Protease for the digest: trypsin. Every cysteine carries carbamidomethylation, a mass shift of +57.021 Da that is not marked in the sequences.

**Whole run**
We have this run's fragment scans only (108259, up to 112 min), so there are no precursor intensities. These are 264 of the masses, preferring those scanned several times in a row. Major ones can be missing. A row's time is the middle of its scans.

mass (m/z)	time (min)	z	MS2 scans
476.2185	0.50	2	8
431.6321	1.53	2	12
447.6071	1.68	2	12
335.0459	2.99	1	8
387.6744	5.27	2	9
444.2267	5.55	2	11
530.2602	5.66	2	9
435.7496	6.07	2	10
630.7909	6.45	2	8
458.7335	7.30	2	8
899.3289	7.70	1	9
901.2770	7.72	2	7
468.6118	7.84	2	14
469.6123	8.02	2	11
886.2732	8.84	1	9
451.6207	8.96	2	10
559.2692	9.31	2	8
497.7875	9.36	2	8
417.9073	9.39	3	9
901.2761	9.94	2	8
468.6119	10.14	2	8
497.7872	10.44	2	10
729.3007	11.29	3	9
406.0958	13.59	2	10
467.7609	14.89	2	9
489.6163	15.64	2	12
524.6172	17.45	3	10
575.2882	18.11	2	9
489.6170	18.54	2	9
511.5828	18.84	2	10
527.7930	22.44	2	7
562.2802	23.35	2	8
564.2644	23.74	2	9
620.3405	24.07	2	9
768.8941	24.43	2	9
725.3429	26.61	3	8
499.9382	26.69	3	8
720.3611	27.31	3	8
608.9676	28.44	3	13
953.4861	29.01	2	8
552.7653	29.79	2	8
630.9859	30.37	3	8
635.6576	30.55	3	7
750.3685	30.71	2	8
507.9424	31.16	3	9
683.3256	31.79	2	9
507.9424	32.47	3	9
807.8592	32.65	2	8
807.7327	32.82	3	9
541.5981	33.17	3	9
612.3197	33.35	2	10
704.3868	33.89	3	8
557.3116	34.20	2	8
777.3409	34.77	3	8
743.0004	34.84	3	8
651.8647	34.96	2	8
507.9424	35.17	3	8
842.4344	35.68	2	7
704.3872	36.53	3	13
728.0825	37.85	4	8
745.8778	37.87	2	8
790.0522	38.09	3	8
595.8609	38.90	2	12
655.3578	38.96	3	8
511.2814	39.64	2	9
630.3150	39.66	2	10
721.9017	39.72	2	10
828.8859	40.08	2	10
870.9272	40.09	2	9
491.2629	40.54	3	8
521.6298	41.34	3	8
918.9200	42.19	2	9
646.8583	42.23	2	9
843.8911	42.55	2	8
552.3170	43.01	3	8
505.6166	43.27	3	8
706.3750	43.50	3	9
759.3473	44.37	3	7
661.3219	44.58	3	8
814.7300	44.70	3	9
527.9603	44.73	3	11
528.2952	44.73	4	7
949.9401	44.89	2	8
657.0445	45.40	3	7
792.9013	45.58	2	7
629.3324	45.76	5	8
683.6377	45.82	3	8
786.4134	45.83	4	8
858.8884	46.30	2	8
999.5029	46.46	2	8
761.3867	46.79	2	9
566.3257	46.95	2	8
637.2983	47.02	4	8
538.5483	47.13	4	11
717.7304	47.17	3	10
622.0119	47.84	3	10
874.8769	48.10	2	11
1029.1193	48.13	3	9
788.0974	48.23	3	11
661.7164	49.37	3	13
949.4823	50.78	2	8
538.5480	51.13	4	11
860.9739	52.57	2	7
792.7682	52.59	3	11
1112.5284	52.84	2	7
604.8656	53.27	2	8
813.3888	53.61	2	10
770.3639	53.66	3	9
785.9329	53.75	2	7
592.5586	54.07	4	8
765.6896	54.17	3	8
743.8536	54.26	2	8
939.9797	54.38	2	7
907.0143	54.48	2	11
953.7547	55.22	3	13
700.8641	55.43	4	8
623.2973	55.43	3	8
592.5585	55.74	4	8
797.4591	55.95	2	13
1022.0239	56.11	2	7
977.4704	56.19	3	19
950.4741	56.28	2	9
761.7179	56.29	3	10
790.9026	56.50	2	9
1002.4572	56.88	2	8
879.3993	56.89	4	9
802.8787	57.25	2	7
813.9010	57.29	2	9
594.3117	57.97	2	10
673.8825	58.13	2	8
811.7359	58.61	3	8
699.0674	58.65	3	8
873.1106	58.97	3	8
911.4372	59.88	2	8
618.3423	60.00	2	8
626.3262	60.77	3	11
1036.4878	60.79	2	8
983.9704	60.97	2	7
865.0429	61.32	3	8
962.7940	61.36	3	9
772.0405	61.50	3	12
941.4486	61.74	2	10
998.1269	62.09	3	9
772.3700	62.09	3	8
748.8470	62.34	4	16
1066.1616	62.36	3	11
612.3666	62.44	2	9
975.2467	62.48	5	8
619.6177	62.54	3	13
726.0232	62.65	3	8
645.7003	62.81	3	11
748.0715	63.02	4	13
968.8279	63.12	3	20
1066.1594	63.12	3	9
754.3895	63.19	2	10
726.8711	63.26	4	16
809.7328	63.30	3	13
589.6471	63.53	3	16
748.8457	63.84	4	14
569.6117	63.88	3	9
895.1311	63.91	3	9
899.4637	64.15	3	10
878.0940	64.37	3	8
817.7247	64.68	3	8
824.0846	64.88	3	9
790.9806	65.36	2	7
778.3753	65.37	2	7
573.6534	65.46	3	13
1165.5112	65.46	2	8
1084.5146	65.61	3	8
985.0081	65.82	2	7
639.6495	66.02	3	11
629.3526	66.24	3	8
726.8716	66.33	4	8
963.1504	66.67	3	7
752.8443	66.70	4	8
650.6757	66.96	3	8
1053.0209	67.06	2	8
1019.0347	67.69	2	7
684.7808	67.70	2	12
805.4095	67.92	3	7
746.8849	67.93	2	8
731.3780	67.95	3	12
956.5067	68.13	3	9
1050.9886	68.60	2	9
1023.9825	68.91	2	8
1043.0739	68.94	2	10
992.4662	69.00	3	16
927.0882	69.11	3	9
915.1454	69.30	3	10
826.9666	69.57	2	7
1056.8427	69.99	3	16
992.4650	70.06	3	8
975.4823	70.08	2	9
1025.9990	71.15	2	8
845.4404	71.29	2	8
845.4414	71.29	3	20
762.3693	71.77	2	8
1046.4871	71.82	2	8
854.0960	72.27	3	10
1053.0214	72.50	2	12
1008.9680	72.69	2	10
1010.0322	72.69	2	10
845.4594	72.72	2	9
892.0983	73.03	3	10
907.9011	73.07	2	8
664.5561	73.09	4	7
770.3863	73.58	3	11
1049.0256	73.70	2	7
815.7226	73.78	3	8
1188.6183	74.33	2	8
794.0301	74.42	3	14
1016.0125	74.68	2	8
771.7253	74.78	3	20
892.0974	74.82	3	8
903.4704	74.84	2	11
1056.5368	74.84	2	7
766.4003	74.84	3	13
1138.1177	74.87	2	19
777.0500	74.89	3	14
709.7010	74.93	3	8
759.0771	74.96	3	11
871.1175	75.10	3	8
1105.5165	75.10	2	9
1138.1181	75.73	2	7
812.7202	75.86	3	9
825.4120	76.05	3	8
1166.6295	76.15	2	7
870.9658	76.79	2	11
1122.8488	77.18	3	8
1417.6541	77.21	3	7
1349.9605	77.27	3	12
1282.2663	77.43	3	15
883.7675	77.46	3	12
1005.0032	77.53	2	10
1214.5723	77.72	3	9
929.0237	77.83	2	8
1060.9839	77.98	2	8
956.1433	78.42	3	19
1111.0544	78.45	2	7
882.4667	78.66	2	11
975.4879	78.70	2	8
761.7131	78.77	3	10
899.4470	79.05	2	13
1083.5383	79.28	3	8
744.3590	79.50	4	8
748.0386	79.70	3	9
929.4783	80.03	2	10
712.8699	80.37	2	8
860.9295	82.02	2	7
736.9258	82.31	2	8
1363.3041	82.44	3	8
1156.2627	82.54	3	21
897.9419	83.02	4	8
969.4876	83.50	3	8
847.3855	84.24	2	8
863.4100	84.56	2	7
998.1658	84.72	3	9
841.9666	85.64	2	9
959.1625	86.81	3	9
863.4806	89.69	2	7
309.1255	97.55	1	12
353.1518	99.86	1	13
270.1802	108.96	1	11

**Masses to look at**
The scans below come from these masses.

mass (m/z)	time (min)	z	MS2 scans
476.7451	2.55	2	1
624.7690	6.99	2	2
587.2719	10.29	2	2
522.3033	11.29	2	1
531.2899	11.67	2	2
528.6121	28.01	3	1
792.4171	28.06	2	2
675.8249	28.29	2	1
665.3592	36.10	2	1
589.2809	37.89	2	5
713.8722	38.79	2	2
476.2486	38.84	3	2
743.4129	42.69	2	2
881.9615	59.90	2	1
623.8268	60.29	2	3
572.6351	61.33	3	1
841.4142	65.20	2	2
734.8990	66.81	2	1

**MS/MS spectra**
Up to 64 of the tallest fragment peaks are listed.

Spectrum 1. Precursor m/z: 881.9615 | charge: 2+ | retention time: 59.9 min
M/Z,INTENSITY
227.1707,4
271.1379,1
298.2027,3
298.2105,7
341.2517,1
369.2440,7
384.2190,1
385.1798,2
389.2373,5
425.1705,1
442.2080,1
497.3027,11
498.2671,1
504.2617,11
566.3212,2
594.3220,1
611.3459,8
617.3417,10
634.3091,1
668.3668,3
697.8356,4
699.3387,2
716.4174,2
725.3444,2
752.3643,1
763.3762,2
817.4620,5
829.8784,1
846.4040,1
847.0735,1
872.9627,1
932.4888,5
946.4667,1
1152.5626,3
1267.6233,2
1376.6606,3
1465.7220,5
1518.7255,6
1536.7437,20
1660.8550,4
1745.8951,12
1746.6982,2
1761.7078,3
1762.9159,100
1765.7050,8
Matched peaks: 389.24 y3; 504.26 y4; 617.34 y5; 716.42 y6; 817.46 y7; 932.49 y8; 1152.56 y10; 697.84 y12++; 1465.72 y13; 1536.74 y14; 227.17 b2; 298.21 b3; 369.24 b4; 497.30 b5; 611.35 b6; 668.37 b7; 946.47 b9; 1376.66 y12-H2O; 1518.73 y14-H2O; 594.32 b6-NH3; 341.25 a4; 872.96 precursor-H2O++; 1762.92 precursor; 271.14 int. AAQ; 384.22 int. IAAQ; 385.18 int. AAQN
Putative IDs:
  LIAAQNGYDTVIDEIK | 0.99

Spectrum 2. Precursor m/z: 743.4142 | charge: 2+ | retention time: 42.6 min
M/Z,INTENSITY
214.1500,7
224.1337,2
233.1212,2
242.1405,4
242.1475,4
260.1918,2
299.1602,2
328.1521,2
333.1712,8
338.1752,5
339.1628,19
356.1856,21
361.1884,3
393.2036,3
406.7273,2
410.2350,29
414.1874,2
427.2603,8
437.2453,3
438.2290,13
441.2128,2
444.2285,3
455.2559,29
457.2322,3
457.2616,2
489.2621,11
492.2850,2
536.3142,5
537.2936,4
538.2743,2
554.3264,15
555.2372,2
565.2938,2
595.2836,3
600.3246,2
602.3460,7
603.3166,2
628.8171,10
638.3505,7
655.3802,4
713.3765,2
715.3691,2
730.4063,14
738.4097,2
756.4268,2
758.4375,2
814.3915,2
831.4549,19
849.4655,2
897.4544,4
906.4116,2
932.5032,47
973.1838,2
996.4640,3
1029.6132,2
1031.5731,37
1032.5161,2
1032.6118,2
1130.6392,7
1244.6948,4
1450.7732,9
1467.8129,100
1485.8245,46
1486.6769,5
Matched peaks: 333.17 y3; 489.26 y5; 602.35 y6; 730.41 y7; 831.45 y8; 932.50 y9; 1031.57 y10; 1130.64 y11; 1244.69 y12; 242.15 b2; 455.26 b4; 554.33 b5; 655.38 b6; 756.43 b7; 713.38 y7-NH3; 339.16 b3-NH3; 437.25 b4-H2O; 438.23 b4-NH3; 536.31 b5-H2O; 537.29 b5-NH3; 638.35 b6-NH3; 738.41 b7-H2O; 1485.82 precursor
Putative IDs:
  QLNVVTTQLGVDAK | 0.99

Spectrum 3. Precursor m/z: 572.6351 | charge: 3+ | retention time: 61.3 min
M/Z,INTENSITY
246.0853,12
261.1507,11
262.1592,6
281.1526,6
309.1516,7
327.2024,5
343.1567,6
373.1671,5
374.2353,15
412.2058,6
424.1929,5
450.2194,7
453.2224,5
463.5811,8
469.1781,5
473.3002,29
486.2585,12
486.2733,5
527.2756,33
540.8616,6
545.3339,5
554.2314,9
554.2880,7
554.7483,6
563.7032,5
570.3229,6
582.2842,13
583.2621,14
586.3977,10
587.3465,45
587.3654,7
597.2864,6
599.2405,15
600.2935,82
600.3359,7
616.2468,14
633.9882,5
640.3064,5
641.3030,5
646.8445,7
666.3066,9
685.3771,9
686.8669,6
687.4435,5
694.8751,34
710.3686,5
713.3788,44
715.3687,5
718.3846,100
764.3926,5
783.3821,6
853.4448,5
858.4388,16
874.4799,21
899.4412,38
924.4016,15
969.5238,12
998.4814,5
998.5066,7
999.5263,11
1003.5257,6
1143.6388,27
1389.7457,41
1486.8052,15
Matched peaks: 261.15 y2; 374.24 y3; 473.30 y4; 587.35 y5; 718.38 y6; 874.48 y8; 1003.53 y9; 600.29 b5; 713.38 b6; 899.44 b8; 450.22 b8++; 998.51 b9; 570.32 y5-NH3; 582.28 b5-H2O; 583.26 b5-NH3; 685.38 a6; 327.20 int. NVL; 343.16 int. NLD
Putative IDs:
  KENLDIEGVMNVLNK | 0.99

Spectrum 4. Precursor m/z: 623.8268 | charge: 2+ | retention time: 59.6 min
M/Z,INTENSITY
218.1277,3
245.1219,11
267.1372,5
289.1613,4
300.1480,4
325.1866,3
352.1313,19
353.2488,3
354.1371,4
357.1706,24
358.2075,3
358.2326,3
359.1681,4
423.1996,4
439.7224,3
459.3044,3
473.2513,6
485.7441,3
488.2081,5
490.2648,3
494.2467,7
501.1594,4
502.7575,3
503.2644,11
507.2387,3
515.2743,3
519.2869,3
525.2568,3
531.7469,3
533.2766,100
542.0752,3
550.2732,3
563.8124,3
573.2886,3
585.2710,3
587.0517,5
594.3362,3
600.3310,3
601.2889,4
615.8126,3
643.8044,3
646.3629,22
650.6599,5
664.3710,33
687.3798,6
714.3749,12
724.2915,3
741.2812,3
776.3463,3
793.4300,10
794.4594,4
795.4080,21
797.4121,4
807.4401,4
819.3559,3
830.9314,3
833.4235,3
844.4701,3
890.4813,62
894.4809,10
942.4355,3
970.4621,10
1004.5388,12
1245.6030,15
Matched peaks: 289.16 y2; 533.28 y4; 646.36 y5; 793.43 y6; 890.48 y7; 1004.54 y8; 502.76 y8++; 357.17 b3; 601.29 b5; 714.37 b6; 494.25 y8-NH3++; 358.21 int. PFI; 359.17 int. NPF; 488.21 int. ENPF
Putative IDs:
  LENPFIPFNR | 0.99

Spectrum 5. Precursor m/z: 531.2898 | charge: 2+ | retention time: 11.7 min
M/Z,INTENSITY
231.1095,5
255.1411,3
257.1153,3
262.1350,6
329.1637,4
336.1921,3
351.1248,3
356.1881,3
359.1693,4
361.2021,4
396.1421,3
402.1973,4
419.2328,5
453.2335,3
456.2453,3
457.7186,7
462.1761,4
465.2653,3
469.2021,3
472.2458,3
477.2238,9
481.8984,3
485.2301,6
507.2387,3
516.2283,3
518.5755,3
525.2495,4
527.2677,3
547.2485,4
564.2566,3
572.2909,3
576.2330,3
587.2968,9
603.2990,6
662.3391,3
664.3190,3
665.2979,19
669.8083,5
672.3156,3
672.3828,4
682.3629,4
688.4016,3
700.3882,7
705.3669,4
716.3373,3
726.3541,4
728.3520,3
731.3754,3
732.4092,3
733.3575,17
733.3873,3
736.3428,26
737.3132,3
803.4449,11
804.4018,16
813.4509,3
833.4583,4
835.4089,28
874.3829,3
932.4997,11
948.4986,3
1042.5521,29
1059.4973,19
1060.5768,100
Matched peaks: 262.14 y2; 361.20 y3; 803.44 y7; 932.50 y8; 587.30 b5; 700.39 b6; 682.36 b6-H2O; 672.38 a6; 1060.58 precursor
Putative IDs:
  KEDITLVDK picked at isotope +1 | 0.45
  something unlisted | 0.55

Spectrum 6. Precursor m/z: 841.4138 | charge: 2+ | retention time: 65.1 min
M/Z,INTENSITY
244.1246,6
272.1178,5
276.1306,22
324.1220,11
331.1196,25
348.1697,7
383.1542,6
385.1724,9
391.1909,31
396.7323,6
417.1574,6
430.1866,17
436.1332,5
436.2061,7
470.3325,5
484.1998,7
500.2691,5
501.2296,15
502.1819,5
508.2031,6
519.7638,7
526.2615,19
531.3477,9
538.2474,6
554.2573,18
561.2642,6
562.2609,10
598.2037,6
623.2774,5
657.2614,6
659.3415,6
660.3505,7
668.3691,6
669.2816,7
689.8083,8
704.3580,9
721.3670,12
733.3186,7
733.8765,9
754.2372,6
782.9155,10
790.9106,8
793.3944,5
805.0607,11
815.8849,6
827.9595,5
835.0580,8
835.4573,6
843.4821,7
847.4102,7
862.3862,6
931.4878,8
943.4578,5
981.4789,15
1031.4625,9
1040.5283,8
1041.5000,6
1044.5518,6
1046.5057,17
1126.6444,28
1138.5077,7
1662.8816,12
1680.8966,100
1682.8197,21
Matched peaks: none made
Putative IDs: no peptide assigned

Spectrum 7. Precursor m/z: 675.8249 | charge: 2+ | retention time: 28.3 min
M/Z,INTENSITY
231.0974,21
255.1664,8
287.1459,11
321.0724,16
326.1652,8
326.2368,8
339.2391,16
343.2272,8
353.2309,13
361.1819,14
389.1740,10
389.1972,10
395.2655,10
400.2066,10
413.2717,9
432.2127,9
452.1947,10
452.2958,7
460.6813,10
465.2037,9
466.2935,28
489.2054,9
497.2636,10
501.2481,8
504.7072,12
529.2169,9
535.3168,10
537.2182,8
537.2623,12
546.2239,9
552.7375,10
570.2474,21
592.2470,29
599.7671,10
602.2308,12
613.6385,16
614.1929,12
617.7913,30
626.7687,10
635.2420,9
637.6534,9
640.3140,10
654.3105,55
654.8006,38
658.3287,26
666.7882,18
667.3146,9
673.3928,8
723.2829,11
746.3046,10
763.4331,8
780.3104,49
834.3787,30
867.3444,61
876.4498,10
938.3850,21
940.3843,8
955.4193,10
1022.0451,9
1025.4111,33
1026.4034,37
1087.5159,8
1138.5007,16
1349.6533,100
Matched peaks: 432.21 y4; 592.25 y5; 723.28 y6; 780.31 y7; 867.34 y8; 938.39 y9; 1025.41 y10; 1138.50 y11; 413.27 b4; 460.68 y9-H2O++; 504.71 y10-NH3++; 617.79 y12-NH3++; 395.27 b4-H2O; 466.29 b5-H2O; 667.31 precursor-NH3++
Putative IDs:
  VIISASGMCEAGR | 0.99

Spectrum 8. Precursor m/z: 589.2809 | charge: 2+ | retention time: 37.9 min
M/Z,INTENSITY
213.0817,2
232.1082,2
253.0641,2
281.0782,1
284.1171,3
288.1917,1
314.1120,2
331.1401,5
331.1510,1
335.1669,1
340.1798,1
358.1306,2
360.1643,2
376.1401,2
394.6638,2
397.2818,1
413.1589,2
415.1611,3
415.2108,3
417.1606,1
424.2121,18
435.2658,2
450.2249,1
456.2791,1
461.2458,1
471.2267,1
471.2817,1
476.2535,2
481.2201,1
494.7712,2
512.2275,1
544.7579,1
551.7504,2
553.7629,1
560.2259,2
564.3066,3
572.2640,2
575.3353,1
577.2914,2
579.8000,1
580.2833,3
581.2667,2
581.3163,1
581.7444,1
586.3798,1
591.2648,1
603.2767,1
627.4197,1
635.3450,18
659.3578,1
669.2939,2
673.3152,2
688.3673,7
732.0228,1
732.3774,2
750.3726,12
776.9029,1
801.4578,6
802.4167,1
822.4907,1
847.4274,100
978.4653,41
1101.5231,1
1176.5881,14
Matched peaks: 435.27 y3; 564.31 y4; 635.35 y5; 750.37 y6; 847.43 y7; 424.21 y7++; 978.47 y8; 553.76 y9++; 331.14 b3; 415.21 y7-H2O++; 481.22 y8-NH3++; 544.76 y9-H2O++; 314.11 b3-NH3; 580.28 precursor-H2O++; 415.16 int. MPDA; 560.23 int. PDAEF; 673.32 int. PDAEFI
Putative IDs:
  AQMPDAEFIR | 0.99

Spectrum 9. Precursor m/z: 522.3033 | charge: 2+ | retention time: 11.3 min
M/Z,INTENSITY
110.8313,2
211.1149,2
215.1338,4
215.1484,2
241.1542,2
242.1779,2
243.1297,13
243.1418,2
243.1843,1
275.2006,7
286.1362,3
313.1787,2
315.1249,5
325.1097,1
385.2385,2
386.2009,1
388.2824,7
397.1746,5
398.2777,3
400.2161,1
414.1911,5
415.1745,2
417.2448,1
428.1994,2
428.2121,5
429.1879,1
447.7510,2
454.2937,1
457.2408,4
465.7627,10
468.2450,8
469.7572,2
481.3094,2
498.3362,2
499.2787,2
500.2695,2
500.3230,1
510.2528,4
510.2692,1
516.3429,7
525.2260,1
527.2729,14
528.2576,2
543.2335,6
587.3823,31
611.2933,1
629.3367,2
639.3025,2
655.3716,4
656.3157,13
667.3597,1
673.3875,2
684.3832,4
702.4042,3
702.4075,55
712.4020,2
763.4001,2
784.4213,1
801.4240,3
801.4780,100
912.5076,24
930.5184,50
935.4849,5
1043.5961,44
Matched peaks: 275.20 y2; 388.28 y3; 516.34 y4; 587.38 y5; 702.41 y6; 801.48 y7; 930.52 y8; 465.76 y8++; 243.13 b2; 528.26 b5; 656.32 b6; 498.34 y4-H2O; 912.51 y8-H2O; 457.24 y8-NH3++; 510.25 b5-H2O; 639.30 b6-NH3; 215.13 a2; 500.27 a5; 1043.60 precursor; 286.14 int. VDA; 315.12 int. DAQ; 414.19 int. VDAQ; 428.21 int. DAQL
Putative IDs:
  IEVDAQLKK | 0.99

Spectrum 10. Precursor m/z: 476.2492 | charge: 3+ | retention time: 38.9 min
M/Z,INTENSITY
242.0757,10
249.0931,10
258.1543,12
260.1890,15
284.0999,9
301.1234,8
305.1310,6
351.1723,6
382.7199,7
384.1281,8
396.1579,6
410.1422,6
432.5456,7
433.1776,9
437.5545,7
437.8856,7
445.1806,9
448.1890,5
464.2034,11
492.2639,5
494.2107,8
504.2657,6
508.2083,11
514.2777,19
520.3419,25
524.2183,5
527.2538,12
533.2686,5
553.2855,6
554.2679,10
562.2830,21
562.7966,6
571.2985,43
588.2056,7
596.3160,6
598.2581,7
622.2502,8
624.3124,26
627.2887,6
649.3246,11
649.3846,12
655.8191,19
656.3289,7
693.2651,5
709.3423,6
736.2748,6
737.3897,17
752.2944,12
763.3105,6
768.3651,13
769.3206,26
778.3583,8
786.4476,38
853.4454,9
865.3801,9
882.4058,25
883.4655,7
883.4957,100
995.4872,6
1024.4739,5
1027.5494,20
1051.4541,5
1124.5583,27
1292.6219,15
Matched peaks: 520.34 y4; 649.38 y5; 786.45 y6; 883.50 y7; 1027.55 y9; 514.28 y9++; 571.30 y10++; 778.36 b7; 1124.56 y10-NH3; 655.82 y11-NH3++; 258.15 a2; 445.18 int. WNGS; 527.25 int. HEFL; 624.31 int. PHEFL; 737.39 int. PHEFLI
Putative IDs:
  VWNGSPHEFLIK | 0.99

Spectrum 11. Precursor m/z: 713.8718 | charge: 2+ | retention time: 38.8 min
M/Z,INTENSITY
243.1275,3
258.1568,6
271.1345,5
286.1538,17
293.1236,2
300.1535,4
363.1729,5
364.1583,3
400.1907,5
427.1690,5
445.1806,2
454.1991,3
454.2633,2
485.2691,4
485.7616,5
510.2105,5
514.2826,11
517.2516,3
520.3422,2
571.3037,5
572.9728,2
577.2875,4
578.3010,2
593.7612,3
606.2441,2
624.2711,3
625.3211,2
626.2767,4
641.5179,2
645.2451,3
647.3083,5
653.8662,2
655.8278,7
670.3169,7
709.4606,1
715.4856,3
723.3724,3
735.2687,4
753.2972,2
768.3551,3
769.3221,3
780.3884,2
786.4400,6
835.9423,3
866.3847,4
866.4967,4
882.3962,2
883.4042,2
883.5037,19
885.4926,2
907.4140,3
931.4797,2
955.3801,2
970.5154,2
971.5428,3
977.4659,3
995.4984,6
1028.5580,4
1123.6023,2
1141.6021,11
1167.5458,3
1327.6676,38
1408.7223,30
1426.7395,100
Same neutral mass as scan 10, in a different charge state and at about the same time. Shared peaks include that scan's y4, y6, y7, y9++ and y10++.
Matched peaks: 520.34 y4; 786.44 y6; 883.50 y7; 970.52 y8; 485.76 y8++; 514.28 y9++; 1141.60 y10; 571.30 y10++; 1327.67 y11; 286.15 b2; 400.19 b3; 907.41 b8; 454.20 b8++; 1167.55 b10; 1123.60 y10-H2O; 655.83 y11-NH3++; 624.27 b6-NH3; 258.16 a2; 1426.74 precursor; 364.16 int. PHE; 445.18 int. WNGS
Putative IDs:
  VWNGSPHEFLIK | 0.99

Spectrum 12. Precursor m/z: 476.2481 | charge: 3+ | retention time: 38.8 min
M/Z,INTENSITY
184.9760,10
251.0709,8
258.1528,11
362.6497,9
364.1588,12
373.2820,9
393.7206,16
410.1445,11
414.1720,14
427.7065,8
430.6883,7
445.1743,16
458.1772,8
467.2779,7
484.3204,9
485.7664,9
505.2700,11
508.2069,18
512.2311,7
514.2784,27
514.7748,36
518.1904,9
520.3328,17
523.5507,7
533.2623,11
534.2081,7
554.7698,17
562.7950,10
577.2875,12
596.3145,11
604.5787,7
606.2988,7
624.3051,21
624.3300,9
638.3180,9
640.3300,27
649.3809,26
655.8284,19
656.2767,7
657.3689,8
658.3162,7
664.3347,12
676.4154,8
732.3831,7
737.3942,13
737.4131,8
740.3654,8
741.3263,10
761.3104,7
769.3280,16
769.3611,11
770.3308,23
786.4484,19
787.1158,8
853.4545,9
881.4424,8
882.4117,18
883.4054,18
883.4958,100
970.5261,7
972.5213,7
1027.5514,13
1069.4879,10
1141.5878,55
Same precursor as scan 10 and at about the same time. The peaks in common include that scan's y5, y6, y7, y9 and y9++.
Matched peaks: 373.28 y3; 649.38 y5; 786.45 y6; 393.72 y6++; 883.50 y7; 970.53 y8; 485.77 y8++; 1027.55 y9; 514.28 y9++; 1141.59 y10; 664.33 y11++; 505.27 y9-H2O++; 562.80 y10-NH3++; 655.83 y11-NH3++; 258.15 a2; 364.16 int. PHE; 414.17 int. HEF; 624.31 int. PHEFL; 737.39 int. PHEFLI
Putative IDs:
  VWNGSPHEFLIK | 0.99

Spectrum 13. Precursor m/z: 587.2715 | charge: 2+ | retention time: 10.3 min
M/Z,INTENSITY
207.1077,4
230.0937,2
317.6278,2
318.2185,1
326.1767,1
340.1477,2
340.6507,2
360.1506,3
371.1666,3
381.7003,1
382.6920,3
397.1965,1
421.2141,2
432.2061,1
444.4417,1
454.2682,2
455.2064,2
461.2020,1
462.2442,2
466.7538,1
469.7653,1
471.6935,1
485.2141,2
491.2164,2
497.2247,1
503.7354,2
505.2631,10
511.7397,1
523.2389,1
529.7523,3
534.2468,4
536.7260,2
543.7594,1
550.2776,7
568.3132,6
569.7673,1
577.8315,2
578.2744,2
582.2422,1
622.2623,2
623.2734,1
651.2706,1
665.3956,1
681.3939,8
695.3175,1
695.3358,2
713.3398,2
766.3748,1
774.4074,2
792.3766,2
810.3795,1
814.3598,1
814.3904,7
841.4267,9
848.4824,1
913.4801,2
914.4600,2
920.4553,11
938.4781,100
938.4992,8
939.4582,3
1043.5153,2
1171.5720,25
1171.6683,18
Matched peaks: 550.28 y5; 713.34 y6; 814.39 y7; 461.20 b4; 432.21 y4-NH3; 695.34 y6-H2O
Putative IDs:
  MEVTYTNTSK | 0.90

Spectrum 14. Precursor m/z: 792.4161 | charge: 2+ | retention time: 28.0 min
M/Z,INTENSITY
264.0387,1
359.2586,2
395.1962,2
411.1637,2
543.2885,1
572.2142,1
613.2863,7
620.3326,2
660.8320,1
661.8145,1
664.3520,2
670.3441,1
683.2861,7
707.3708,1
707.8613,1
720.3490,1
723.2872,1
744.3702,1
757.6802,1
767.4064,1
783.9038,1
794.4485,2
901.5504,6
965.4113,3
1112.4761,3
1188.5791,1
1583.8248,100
Matched peaks: 359.26 y3; 901.55 y8; 707.37 y12++; 395.20 b4; 683.29 b6; 965.41 b9; 1112.48 b10; 613.29 b11++; 660.83 b12-H2O++; 783.90 precursor-NH3++; 1583.82 precursor; 543.29 int. PGQFI
Putative IDs:
  VASHCQPGQFIIVK | 0.90

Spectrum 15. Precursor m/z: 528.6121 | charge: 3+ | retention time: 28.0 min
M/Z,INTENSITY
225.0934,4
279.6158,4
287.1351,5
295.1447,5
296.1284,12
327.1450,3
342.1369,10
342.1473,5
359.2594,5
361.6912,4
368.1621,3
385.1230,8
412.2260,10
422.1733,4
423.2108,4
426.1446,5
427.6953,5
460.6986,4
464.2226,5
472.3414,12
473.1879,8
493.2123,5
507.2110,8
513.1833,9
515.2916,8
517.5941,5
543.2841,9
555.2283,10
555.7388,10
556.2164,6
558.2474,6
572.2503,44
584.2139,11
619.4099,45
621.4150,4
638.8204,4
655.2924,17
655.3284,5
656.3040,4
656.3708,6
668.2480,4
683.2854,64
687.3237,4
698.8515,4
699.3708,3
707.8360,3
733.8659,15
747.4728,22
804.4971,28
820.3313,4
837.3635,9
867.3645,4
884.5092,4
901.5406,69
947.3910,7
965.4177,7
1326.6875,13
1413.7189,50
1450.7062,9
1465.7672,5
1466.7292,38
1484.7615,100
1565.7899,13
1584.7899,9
The same neutral mass as scan 14, at another charge and at about the same time. The peaks in common include that scan's b6, b9, y3 and y8.
Matched peaks: 359.26 y3; 472.34 y4; 619.41 y5; 747.47 y6; 804.50 y7; 901.54 y8; 1326.69 y11; 1413.72 y12; 1484.76 y13; 555.23 b5; 683.29 b6; 342.15 b6++; 837.36 b8; 965.42 b9; 884.51 y8-NH3; 655.33 y11-NH3++; 698.85 y12-NH3++; 1466.73 y13-H2O; 733.87 y13-H2O++; 820.33 b8-NH3; 947.39 b9-H2O; 655.29 a6; 385.12 int. SHC; 513.18 int. SHCQ; 543.28 int. PGQFI; 656.37 int. PGQFII
Putative IDs:
  VASHCQPGQFIIVK | 0.99

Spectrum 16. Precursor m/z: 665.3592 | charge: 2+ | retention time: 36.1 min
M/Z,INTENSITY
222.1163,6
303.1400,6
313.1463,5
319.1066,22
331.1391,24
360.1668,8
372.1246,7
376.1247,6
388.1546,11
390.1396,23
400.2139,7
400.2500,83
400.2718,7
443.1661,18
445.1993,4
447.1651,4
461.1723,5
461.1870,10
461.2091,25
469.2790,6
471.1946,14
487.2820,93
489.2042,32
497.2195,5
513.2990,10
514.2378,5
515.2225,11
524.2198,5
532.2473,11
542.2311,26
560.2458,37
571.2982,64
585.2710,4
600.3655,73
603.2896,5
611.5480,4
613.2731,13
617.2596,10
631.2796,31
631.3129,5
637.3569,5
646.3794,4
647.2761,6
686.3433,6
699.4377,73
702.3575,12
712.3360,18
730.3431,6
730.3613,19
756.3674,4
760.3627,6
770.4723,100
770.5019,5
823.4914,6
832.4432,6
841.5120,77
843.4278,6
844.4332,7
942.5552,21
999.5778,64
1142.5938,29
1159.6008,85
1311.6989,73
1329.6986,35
Matched peaks: 400.25 y4; 487.28 y5; 600.37 y6; 699.44 y7; 770.47 y8; 841.51 y9; 942.56 y10; 999.58 y11; 1159.60 y12; 331.14 b3; 388.15 b4; 489.20 b5; 560.25 b6; 631.28 b7; 730.36 b8; 843.43 b9; 469.28 y5-H2O; 823.49 y9-H2O; 1142.59 y12-NH3; 571.30 y12-H2O++; 471.19 b5-H2O; 542.23 b6-H2O; 613.27 b7-H2O; 712.34 b8-H2O; 303.14 a3; 360.17 a4; 532.25 a6; 603.29 a7; 702.36 a8; 1329.70 precursor; 319.11 int. CGT; 390.14 int. CGTA
Putative IDs:
  GLCGTAAVISPVGK | 0.99

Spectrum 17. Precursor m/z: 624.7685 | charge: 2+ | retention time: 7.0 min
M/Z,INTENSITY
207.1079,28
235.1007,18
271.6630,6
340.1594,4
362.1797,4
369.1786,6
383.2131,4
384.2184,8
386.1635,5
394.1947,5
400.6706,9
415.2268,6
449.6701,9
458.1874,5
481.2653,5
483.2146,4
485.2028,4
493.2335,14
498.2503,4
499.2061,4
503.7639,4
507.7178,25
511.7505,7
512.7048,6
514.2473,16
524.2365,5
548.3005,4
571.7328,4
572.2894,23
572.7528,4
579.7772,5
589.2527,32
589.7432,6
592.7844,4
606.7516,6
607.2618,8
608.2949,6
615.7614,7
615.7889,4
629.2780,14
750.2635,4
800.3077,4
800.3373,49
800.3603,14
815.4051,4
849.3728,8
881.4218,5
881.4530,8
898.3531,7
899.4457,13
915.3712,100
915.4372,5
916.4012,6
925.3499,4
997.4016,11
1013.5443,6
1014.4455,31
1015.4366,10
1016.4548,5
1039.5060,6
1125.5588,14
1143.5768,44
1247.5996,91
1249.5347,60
Matched peaks: 383.21 y3; 514.25 y4; 629.28 y5; 800.34 y7; 400.67 y7++; 915.37 y8; 458.19 y8++; 1014.45 y9; 507.72 y9++; 589.25 y10++; 898.35 y8-NH3; 449.67 y8-NH3++; 997.40 y9-NH3; 499.21 y9-NH3++; 207.11 a2; 615.76 precursor-H2O++; 386.16 int. VDGN
Putative IDs:
  AYVDGNDMHAR | 0.99

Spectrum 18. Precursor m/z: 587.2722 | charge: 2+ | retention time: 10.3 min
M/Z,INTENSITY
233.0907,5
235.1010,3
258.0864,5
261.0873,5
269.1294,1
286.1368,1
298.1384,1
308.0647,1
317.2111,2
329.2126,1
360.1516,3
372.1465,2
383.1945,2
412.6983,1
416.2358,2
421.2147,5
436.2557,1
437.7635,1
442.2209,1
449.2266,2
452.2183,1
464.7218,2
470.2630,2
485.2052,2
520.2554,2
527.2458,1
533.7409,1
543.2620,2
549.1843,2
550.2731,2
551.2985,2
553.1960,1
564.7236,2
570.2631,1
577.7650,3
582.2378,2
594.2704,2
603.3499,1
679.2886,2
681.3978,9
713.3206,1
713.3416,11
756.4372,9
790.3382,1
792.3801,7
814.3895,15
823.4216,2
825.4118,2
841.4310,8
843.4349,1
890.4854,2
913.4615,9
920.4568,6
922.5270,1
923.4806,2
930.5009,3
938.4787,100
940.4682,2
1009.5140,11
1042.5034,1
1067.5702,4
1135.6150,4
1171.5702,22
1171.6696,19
Same precursor as scan 13 and at about the same time. Shared peaks include scan 13's y5, y6 and y7.
Matched peaks: 449.23 y4; 550.27 y5; 713.34 y6; 814.39 y7; 913.46 y8; 1042.50 y9; 261.09 b2; 360.15 b3; 233.09 a2
Putative IDs:
  MEVTYTNTSK | 0.90

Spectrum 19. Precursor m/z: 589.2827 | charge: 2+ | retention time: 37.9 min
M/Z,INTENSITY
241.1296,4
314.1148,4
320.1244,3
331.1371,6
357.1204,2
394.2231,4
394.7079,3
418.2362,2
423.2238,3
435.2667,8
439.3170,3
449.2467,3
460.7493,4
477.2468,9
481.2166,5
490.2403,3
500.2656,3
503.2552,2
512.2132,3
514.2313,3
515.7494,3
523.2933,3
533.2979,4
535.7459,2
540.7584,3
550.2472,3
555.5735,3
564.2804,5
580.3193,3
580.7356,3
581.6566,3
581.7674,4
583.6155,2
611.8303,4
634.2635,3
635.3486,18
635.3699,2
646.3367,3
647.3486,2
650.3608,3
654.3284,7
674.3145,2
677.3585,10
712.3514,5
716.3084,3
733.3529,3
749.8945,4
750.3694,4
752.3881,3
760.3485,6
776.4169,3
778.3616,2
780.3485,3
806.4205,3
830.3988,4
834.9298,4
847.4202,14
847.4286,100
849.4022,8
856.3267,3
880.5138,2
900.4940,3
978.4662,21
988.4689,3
Same precursor as scan 8 and at about the same time. The peaks in common include that scan's b3, y3, y5, y6, y7 and y8.
Matched peaks: 435.27 y3; 635.35 y5; 750.37 y6; 847.43 y7; 978.47 y8; 331.14 b3; 418.24 y3-NH3; 733.35 y6-NH3; 830.40 y7-NH3; 481.22 y8-NH3++; 314.11 b3-NH3
Putative IDs:
  AQMPDAEFIR | 0.99

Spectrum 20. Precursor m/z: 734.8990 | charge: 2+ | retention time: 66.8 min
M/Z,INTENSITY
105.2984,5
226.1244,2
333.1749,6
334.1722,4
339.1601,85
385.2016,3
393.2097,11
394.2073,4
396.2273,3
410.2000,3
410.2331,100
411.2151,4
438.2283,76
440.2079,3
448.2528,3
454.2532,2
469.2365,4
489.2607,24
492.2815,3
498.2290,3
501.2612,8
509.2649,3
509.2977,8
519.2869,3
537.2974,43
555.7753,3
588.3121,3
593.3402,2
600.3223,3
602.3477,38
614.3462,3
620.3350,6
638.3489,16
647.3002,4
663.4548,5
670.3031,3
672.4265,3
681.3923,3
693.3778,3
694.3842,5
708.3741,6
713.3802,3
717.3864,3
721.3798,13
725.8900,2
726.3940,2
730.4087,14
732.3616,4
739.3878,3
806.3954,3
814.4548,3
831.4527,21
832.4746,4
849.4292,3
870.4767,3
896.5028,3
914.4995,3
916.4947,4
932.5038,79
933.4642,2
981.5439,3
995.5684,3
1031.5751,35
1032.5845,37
Compared with scan 2, the neutral mass is about 17.03 Da lighter. Recurring here: scan 2's y3, y5, y6, y7, y8, y9 and y10. Moved by the same mass: scan 2's b4 to 438.23, b5 to 537.30, b6 to 638.35, b7 to 739.39.
Matched peaks: 333.17 y3; 489.26 y5; 602.35 y6; 730.41 y7; 831.45 y8; 932.50 y9; 1031.58 y10; 339.16 b3; 438.23 b4; 537.30 b5; 638.35 b6; 739.39 b7; 713.38 y7-NH3; 914.50 y9-H2O; 519.29 b5-H2O; 620.34 b6-H2O; 721.38 b7-H2O; 849.43 b8-H2O; 725.89 precursor-H2O++; 726.39 precursor-NH3++; 1032.58 y10 13C
Putative IDs:
  (-17.03)-QLNVVTTQLGVDAK | 0.99

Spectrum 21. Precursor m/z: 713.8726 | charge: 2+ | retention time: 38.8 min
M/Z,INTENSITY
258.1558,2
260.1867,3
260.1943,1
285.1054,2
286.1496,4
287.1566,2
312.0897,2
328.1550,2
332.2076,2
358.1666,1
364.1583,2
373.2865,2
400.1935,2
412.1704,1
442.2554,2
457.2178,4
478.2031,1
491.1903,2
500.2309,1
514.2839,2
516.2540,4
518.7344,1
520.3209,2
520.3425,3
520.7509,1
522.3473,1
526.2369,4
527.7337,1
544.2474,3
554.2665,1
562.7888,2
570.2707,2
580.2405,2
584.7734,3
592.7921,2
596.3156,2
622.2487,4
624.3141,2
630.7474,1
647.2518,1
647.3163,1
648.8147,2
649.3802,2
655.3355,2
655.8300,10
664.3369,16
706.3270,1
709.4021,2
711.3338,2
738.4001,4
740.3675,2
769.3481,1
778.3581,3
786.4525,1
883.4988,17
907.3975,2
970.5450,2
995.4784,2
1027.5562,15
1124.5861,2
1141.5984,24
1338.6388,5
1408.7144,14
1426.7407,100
Same precursor as scan 11 and at about the same time. The peaks in common include that scan's b2, b3, b8, y4, y6, y7, y9++ and y10.
Matched peaks: 260.19 y2; 373.29 y3; 520.34 y4; 649.38 y5; 786.45 y6; 883.50 y7; 442.26 y7++; 970.55 y8; 1027.56 y9; 514.28 y9++; 1141.60 y10; 664.34 y11++; 286.15 b2; 400.19 b3; 457.22 b4; 544.25 b5; 778.36 b7; 907.40 b8; 527.73 b9++; 1124.59 y10-NH3; 562.79 y10-NH3++; 655.34 y11-H2O++; 655.83 y11-NH3++; 526.24 b5-H2O; 518.73 b9-H2O++; 258.16 a2; 516.25 a5; 1426.74 precursor; 364.16 int. PHE; 624.31 int. PHEFL
Putative IDs:
  VWNGSPHEFLIK | 0.99

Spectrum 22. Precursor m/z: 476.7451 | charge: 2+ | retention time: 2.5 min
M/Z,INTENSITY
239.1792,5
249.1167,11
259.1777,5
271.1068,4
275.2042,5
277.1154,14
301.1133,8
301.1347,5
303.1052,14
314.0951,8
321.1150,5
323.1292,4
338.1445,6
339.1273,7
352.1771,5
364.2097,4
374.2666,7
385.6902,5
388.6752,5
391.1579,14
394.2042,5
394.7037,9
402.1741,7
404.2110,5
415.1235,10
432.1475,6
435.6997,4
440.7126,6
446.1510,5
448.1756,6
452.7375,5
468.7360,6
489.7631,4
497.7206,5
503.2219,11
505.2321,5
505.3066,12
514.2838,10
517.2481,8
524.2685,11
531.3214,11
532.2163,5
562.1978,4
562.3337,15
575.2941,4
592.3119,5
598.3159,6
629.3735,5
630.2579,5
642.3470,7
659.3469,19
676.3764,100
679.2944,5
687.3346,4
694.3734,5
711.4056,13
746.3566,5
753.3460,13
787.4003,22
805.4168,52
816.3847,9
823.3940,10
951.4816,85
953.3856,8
Matched peaks: 275.20 y2; 374.27 y3; 505.31 y4; 562.33 y5; 676.38 y6; 805.42 y7; 277.12 b2; 391.16 b3; 448.18 b4; 659.35 y6-NH3; 787.40 y7-H2O; 394.20 y7-H2O++; 394.70 y7-NH3++; 562.20 b5-NH3; 249.12 a2; 301.11 int. ENG; 402.17 int. NGMV; 432.15 int. ENGM
Putative IDs:
  FENGMVKK | 0.99

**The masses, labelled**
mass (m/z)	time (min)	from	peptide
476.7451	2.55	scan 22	FENGMVKK
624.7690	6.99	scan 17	AYVDGNDMHAR
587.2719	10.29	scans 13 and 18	MEVTYTNTSK
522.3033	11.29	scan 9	IEVDAQLKK
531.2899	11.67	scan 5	KEDITLVDK picked at isotope +1 (only a guess)
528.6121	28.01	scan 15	VASHCQPGQFIIVK
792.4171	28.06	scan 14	VASHCQPGQFIIVK
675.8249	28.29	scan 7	VIISASGMCEAGR
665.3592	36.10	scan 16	GLCGTAAVISPVGK
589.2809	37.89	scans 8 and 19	AQMPDAEFIR
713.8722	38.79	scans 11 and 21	VWNGSPHEFLIK
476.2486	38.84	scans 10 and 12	VWNGSPHEFLIK
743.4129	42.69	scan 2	QLNVVTTQLGVDAK
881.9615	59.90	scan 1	LIAAQNGYDTVIDEIK
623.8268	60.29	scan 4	LENPFIPFNR
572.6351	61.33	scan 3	KENLDIEGVMNVLNK
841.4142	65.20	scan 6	unknown
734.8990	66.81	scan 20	(-17.03)-QLNVVTTQLGVDAK